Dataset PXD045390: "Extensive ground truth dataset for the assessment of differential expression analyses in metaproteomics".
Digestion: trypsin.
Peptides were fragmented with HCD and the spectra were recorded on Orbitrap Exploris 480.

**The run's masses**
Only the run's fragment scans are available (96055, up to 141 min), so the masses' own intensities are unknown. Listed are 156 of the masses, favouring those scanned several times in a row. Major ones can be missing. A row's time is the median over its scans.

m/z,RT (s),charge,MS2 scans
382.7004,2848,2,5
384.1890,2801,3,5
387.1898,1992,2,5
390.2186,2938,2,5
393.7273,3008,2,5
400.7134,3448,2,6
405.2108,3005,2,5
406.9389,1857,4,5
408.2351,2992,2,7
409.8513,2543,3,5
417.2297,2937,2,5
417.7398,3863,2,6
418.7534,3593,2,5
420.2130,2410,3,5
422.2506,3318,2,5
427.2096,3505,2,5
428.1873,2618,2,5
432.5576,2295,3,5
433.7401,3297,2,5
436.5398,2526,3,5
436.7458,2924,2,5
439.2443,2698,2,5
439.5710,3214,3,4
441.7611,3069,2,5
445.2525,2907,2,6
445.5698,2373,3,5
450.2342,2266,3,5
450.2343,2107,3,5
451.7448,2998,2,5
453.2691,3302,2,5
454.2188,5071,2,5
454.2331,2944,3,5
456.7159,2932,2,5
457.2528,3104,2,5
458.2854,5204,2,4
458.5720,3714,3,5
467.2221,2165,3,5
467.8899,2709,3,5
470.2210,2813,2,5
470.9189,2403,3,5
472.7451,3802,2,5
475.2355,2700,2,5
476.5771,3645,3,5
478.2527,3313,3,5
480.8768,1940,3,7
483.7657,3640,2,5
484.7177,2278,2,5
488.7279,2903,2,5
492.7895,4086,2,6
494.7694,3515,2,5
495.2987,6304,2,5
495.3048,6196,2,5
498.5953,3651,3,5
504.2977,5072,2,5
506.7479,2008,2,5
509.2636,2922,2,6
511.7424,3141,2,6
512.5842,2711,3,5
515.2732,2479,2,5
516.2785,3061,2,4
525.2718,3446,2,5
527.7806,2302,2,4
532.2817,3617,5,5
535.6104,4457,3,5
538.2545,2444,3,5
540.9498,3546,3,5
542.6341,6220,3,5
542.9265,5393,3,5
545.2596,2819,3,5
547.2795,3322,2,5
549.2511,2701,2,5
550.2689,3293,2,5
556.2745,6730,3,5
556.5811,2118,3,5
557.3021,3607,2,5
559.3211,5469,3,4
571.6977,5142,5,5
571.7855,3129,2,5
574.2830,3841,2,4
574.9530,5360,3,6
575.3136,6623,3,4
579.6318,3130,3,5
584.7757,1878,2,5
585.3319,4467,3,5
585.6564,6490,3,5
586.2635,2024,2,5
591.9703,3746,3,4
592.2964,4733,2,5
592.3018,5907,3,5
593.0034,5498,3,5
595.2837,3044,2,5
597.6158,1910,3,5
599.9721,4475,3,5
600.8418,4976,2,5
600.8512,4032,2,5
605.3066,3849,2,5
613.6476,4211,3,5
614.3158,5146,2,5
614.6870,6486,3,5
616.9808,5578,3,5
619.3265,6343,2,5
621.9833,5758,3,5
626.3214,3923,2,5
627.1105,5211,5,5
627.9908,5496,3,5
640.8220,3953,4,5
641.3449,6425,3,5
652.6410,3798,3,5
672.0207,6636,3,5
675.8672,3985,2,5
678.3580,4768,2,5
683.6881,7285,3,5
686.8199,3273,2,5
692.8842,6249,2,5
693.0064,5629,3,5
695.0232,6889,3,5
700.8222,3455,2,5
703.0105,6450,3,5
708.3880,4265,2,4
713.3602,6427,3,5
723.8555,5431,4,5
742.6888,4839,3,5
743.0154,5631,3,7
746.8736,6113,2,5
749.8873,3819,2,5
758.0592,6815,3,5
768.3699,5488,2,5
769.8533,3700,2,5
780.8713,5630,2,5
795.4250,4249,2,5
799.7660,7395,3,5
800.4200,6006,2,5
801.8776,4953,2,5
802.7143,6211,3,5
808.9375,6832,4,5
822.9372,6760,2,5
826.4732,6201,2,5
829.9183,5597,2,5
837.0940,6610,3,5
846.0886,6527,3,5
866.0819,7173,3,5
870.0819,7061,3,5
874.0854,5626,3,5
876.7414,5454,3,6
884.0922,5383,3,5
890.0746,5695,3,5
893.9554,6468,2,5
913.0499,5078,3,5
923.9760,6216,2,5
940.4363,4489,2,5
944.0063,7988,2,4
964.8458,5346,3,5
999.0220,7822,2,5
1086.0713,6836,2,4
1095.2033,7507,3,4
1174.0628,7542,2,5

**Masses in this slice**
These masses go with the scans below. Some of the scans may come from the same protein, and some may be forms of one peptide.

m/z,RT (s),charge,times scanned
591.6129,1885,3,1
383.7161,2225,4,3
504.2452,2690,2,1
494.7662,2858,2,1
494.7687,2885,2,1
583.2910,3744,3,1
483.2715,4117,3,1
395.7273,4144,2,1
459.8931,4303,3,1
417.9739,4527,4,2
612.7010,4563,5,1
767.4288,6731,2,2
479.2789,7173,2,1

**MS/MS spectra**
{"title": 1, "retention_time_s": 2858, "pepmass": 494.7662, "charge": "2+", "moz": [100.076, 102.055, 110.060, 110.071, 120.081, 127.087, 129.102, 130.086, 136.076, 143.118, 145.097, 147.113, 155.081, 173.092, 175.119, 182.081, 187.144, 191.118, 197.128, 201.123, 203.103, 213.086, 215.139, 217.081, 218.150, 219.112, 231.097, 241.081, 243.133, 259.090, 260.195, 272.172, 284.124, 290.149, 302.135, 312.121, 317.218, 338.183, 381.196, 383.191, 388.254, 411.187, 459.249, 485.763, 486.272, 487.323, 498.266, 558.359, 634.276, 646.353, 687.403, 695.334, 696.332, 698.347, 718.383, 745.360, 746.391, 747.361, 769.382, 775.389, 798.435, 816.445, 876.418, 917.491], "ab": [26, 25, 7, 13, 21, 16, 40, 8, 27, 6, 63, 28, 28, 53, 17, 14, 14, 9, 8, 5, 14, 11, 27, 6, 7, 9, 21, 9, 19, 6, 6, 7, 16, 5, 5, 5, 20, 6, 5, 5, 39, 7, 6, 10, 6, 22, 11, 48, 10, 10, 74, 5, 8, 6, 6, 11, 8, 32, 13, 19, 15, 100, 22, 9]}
Leading candidate: ATEEAVAGLK
Match probability: 0.99
Protein: Xylulose kinase (xylB, Q1MBL7, Rhizobium johnstonii)
Fragment matches:
102.055	immonium E
129.102	y1-H2O
130.086	y1-NH3
145.097	a2
147.113	y1
155.081	b2-H2O
173.092	b2
203.103	int(TE-CO)
213.086	int(TE-H2O)
231.097	int(TE)
241.081	int(EE-H2O)
259.090	int(EE)
260.195	y2
284.124	b3-H2O
302.135	b3
317.218	y3
388.254	y4
459.249	y9++
485.763	prec-H2O++
487.323	y5
558.359	y6
687.403	y7
798.435	y8-H2O
816.445	y8
917.491	y9

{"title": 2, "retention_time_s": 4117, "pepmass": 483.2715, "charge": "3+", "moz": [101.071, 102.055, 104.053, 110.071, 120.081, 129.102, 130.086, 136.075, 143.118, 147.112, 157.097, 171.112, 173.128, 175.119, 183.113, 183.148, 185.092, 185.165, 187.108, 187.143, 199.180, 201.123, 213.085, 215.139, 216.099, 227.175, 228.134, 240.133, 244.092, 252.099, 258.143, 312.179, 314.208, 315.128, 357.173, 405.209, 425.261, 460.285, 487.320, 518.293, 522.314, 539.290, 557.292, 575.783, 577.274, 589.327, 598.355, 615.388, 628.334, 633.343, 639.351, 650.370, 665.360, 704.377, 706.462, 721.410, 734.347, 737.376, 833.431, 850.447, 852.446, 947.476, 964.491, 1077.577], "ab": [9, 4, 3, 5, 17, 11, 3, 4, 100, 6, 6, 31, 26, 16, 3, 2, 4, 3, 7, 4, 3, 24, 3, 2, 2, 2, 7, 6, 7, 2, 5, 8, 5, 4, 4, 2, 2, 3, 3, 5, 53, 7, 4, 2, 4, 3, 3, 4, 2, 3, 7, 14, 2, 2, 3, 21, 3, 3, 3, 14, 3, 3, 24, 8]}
Leading candidate: AVSLLNEAQPLHR
Match probability: 0.99
Protein: Sulfur carrier protein FdhD (fdhD, Q1MB08, Rhizobium johnstonii)
Fragment matches:
101.071	immonium Q
102.055	immonium E
110.071	immonium H
143.118	a2
171.112	b2
173.128	int(SL-CO)
175.119	y1
183.113	int(SL-H2O)
187.108	int(VS)
199.180	int(LL-CO)
201.123	int(SL)
216.099	int(NE-CO)
227.175	int(LL)
228.134	int(LN)
240.133	b3-H2O
244.092	int(NE)
258.143	b3
312.179	y2
314.208	int(SLL)
315.128	int(NEA)
357.173	int(LNE)
425.261	y3
522.314	y4
539.290	y9++
598.355	b6
633.343	y5-NH3
639.351	y11++
650.370	y5
704.377	y6-NH3
721.410	y6
833.431	y7-NH3
850.447	y7
947.476	y8-NH3
964.491	y8
1077.577	y9

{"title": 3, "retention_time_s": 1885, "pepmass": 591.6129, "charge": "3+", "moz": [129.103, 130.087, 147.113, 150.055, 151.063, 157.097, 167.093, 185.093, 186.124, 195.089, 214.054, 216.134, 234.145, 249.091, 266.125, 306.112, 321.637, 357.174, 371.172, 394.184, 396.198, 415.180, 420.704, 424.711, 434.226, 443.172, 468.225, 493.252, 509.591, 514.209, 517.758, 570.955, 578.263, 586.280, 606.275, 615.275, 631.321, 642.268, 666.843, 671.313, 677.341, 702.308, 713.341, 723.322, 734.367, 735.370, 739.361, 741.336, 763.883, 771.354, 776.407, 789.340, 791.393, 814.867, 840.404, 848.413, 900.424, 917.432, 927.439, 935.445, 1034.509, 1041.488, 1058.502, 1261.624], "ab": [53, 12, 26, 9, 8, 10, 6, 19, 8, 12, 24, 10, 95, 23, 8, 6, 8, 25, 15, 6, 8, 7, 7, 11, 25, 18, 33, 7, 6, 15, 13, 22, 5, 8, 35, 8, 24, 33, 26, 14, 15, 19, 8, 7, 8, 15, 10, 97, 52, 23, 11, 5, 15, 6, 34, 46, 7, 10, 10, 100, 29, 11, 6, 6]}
Leading candidate: none found
Several fragments fit a peptide of similar m/z: TM(+15.99)GHAGAVVSGGKGDAESK (3+), giving y1 147.113, y2 234.145, b2 249.091, b3 306.112, y4 434.226, b4 443.172, b5 514.209, y6 606.275, b7 642.268, y7 734.367, b8 741.336, y8 791.393, b9 840.404, y9 848.413, b10 927.439, y10 935.445, y11 1034.509

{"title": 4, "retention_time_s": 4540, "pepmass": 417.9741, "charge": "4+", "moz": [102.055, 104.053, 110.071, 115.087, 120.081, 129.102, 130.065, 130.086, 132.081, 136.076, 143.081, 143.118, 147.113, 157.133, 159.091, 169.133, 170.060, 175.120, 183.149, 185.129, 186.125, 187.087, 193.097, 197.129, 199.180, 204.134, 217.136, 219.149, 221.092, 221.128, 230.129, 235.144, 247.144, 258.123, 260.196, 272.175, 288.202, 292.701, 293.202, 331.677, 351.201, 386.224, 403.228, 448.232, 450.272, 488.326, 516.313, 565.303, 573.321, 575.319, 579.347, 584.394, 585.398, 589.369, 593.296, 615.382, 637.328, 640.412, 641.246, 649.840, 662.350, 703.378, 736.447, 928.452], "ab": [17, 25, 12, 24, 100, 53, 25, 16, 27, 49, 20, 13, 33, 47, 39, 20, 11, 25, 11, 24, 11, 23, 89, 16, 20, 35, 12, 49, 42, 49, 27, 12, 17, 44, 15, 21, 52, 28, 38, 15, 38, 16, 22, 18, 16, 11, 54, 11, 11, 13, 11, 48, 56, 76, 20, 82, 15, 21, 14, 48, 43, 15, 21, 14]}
Leading candidate: LAWIEKHEPDVFGK
Match probability: 0.99
Protein: Xylulose kinase (xylB, Q1MBL7, Rhizobium johnstonii)
Fragment matches:
102.055	immonium E
110.071	immonium H
120.081	immonium F
129.102	y1-H2O
130.086	y1-NH3
147.113	y1
157.133	a2
159.091	immonium W
185.129	b2
186.125	y2-H2O
204.134	y2
331.677	y6++
351.201	y3
450.272	y4
565.303	y5
593.296	y10++
649.840	y11++
662.350	y6
928.452	y8

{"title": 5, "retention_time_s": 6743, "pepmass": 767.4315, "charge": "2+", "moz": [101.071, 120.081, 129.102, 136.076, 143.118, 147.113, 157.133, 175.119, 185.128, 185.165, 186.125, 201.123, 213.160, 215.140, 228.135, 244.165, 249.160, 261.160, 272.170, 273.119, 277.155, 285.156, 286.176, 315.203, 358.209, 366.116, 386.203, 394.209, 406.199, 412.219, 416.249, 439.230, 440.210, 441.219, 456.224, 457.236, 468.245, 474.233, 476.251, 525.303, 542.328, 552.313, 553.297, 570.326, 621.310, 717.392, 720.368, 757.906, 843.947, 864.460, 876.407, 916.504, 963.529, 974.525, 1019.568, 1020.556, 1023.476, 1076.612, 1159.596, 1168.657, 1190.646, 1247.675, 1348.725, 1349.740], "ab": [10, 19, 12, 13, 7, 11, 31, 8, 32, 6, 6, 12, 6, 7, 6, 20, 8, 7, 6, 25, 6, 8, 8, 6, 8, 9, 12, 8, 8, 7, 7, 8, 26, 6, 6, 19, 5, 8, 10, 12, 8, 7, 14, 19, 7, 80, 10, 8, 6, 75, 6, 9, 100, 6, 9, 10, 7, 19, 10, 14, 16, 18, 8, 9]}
Leading candidate: ALTGNIVFPGFTAPK at M+1
Match probability: 0.99
Protein: Xylulose kinase (xylB, Q1MBL7, Rhizobium johnstonii)
Fragment matches:
120.081	immonium F
129.102	y1-H2O
147.113	y1
157.133	a2
185.128	b2
185.165	int(IV-CO)
213.160	int(IV)
215.140	int(LT)
228.135	int(NI)
244.165	y2
273.119	int(TGN)
285.156	int(GNI)
286.176	b3
315.203	y3
386.203	int(LTGN)
416.249	y4
439.230	b5-H2O
440.210	b5-NH3
457.236	b5
474.233	int(PGFTA)
542.328	a6
552.313	b6-H2O
553.297	b6-NH3
570.326	b6
717.392	y7
864.460	y8
963.529	y9
1076.612	y10
1190.646	y11
1247.675	y12
1348.725	y13
1349.740	y13 isotope

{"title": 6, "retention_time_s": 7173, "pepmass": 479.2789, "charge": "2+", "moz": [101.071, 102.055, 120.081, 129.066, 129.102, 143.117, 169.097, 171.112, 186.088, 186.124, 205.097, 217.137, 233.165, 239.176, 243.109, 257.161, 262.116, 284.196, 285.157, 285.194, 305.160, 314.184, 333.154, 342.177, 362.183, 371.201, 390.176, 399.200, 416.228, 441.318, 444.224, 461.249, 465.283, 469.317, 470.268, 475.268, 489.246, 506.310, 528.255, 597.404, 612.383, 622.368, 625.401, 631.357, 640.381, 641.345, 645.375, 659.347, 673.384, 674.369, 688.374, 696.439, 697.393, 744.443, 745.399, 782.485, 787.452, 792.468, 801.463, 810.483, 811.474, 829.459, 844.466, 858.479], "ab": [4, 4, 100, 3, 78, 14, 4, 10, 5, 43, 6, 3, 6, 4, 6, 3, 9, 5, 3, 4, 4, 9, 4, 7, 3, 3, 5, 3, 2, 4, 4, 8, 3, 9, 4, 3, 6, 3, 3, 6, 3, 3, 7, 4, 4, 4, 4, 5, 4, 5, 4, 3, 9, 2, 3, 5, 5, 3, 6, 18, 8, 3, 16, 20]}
Leading candidate: IGLGVAWNK
Match probability: 0.90
Protein: HTH-type transcriptional regulator TtuA (pRL120562, Q1M3Q2, Rhizobium johnstonii)
Fragment matches:
129.102	y1-H2O
143.117	a2
171.112	b2
284.196	b3
470.268	prec-H2O++
674.369	y6
697.393	b7
787.452	y7
844.466	y8

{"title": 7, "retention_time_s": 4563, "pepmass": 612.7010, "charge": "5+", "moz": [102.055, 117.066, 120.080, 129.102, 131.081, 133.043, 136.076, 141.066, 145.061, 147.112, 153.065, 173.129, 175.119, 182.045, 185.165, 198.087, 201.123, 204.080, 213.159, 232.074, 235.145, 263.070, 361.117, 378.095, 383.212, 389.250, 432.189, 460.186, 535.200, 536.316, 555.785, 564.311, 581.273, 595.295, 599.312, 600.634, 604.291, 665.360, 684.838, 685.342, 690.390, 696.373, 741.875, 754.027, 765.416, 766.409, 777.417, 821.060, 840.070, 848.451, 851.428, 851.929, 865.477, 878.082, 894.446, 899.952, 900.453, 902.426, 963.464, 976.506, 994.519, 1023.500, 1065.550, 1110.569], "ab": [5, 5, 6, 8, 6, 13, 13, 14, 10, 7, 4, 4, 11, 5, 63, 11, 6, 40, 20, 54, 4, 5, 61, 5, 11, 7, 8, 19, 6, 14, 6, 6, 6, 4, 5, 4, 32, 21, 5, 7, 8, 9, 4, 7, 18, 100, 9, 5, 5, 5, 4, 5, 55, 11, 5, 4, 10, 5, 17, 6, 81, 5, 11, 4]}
Leading candidate: IVGSAN(+0.98)GSLDVSRPHSGWSEQEPAHWVR
Match probability: 0.35
Alternatives: IVGSANGSLDVSRPHSGWSEQ(+0.98)EPAHWVR (0.15); IVGSANGSLDVSRPHSGWSEQEPAHWVR at M+1 (0.10); none of these (0.40)
Protein: Xylulose kinase (xylB, Q1MBL7, Rhizobium johnstonii), if the peptide is right
Fragment matches for the leading candidate:
102.055	immonium E
175.119	y1
185.165	a2
213.159	b2
383.212	y6++
754.027	y19+++
765.416	y6
878.082	y23+++

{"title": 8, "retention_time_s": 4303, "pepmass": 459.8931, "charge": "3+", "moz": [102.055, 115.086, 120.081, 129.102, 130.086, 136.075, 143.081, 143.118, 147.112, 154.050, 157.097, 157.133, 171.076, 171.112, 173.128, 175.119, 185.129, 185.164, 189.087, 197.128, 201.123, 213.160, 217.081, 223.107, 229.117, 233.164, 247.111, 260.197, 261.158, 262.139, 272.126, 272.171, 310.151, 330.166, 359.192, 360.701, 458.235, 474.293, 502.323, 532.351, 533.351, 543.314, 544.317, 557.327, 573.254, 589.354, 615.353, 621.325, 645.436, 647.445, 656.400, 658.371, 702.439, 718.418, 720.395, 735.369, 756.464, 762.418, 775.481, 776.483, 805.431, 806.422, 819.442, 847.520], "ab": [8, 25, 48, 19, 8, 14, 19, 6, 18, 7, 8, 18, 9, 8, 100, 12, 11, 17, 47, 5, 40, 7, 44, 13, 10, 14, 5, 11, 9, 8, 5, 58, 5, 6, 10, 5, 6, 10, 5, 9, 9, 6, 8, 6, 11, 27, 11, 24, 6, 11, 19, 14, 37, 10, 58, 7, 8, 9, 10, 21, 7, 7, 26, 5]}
Leading candidate: SYVEAAALDADPR
Match probability: 0.30
Alternatives: SYVEAAAIDADPR (0.15); LDQGEDYPEALK (0.10); none of these (0.45)
Protein: Xylulose kinase (xylB, Q1MBL7, Rhizobium johnstonii), if the peptide is right
Fragment matches for the leading candidate:
102.055	immonium E
136.075	immonium Y
175.119	y1
223.107	a2
272.171	y2
458.235	y4
573.254	y5

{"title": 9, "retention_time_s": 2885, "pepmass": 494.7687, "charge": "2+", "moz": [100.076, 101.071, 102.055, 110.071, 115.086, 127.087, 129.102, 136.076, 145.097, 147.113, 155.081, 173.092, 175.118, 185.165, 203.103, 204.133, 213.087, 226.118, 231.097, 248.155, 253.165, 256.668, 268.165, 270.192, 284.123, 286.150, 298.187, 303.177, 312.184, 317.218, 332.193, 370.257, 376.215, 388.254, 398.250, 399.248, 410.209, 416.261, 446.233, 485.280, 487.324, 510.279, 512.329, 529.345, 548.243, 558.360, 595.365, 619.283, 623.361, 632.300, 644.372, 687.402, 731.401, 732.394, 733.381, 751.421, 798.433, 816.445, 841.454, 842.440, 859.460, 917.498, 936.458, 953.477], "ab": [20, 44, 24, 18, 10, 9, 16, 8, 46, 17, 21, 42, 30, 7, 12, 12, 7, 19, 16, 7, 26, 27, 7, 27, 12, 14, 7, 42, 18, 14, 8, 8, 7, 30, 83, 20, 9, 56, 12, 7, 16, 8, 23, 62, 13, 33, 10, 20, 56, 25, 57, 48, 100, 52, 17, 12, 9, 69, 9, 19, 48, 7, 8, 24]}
Same precursor as scan 1 and at about the same time. Recurring here: that scan's y1, y3, y4, y5, y6, y7, y8 and y9.
Leading candidate: ATEEAVAGLK
Match probability: 0.99
Protein: Xylulose kinase (xylB, Q1MBL7, Rhizobium johnstonii)
Fragment matches:
102.055	immonium E
129.102	y1-H2O
145.097	a2
147.113	y1
155.081	b2-H2O
173.092	b2
284.123	b3-H2O
317.218	y3
388.254	y4
487.324	y5
558.360	y6
687.402	y7
798.433	y8-H2O
816.445	y8
917.498	y9
Probably mixed in: LRQPQQSDLIQR (3+), giving y1 175.118, b2 270.192, y2 303.177, b3 398.250, y3 416.261, y4 529.345, b5 623.361, y5 644.372, y6 731.401, b6 751.421, y7 859.460, b8 953.477

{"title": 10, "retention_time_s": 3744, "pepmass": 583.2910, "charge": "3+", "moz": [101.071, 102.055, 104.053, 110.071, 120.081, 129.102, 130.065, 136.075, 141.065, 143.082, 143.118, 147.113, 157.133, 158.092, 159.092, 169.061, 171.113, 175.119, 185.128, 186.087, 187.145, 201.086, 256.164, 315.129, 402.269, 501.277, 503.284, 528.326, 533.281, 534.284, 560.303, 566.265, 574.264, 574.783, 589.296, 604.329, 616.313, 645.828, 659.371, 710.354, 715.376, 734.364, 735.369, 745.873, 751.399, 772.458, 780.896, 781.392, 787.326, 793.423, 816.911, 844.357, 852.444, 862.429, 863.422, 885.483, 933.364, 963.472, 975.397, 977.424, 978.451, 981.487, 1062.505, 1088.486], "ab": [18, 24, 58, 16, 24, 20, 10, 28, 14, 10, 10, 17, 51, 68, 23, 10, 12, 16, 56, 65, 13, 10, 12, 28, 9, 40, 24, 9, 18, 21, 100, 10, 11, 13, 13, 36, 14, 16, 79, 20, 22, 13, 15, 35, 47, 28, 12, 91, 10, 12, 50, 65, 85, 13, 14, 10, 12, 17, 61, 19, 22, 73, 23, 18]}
Leading candidate: none found

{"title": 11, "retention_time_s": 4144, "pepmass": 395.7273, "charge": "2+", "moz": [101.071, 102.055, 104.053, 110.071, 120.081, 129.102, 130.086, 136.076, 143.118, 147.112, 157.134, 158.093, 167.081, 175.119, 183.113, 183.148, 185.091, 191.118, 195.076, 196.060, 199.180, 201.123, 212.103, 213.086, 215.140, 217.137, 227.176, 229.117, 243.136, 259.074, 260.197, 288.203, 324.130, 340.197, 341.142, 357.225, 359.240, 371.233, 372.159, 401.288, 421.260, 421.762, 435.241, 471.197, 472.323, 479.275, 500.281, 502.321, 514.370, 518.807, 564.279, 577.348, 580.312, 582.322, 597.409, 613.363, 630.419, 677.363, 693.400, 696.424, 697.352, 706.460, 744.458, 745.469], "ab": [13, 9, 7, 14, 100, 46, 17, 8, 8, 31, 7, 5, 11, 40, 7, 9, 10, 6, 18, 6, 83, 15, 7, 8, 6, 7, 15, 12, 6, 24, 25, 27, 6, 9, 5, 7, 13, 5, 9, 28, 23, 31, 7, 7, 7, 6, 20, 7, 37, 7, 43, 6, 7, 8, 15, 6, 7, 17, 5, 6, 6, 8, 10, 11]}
Leading candidate: no reliable match

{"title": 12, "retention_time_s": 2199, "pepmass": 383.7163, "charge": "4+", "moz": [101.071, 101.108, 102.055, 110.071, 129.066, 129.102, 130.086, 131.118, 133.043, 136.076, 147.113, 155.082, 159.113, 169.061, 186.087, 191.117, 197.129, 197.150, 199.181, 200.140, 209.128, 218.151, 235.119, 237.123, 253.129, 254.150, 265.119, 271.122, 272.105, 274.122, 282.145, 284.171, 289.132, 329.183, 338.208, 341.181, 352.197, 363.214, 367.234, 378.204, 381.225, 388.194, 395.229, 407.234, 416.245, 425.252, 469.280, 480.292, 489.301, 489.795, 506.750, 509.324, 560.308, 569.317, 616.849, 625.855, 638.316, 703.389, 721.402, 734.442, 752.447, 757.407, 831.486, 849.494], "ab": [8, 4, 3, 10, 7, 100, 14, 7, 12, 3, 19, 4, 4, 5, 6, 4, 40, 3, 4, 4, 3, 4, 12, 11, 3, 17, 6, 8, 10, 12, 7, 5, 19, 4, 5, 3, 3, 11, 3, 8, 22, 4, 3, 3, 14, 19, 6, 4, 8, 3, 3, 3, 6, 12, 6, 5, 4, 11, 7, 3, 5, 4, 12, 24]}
Leading candidate: no confident match

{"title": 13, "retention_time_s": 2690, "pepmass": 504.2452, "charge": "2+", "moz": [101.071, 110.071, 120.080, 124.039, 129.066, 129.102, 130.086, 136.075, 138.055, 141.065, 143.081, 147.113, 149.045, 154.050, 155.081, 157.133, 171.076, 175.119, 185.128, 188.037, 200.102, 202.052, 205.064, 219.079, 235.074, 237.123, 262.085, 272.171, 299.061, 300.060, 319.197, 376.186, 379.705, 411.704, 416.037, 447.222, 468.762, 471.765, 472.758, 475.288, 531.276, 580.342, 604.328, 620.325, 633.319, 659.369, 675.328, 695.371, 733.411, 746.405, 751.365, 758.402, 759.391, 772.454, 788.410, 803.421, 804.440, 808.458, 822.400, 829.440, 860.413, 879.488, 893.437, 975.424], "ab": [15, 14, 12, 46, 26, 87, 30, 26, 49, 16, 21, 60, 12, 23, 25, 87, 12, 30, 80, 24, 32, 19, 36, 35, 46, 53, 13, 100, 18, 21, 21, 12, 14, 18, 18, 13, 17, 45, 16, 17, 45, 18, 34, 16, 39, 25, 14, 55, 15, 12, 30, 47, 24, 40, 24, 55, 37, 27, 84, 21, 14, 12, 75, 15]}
Leading candidate: AM(+15.99)LIDGDQK at M+1
Match probability: 0.60
Alternatives: GM(+15.99)GITEVER (0.20); none of these (0.20)
Protein: Xylulose kinase (xylB, Q1MBL7, Rhizobium johnstonii), if the peptide is right
Fragment matches for the leading candidate:
101.071	immonium Q
129.102	y1-H2O
130.086	y1-NH3
147.113	y1
155.081	b2-CH4SO
219.079	b2
447.222	y4
675.328	y6
788.410	y7

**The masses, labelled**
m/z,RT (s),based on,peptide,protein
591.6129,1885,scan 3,unknown,-
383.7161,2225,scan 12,unknown,-
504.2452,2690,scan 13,AM(+15.99)LIDGDQK at M+1 (uncertain),"xylB, if the peptide is right"
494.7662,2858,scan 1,ATEEAVAGLK,xylB
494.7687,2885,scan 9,ATEEAVAGLK,xylB
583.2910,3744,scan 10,unknown,-
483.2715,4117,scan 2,AVSLLNEAQPLHR,fdhD
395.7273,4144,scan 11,unknown,-
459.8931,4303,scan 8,SYVEAAALDADPR (only a guess),"xylB, if the peptide is right"
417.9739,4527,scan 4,LAWIEKHEPDVFGK,xylB
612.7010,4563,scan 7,IVGSAN(+0.98)GSLDVSRPHSGWSEQEPAHWVR (only a guess),"xylB, if the peptide is right"
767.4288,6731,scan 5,ALTGNIVFPGFTAPK at M+1,xylB
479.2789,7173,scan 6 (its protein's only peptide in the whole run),IGLGVAWNK,HTH-type transcriptional regulator TtuA (Q1M3Q2) (rests on one peptide)

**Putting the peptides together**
- Scans 1, 4, 5 and 9: 3 peptides of Xylulose kinase (xylB, Q1MBL7, Rhizobium johnstonii). These scans cover residues 51-60 and 118-146 of its 483 residues. Scans 7, 8 and 13 may belong here too.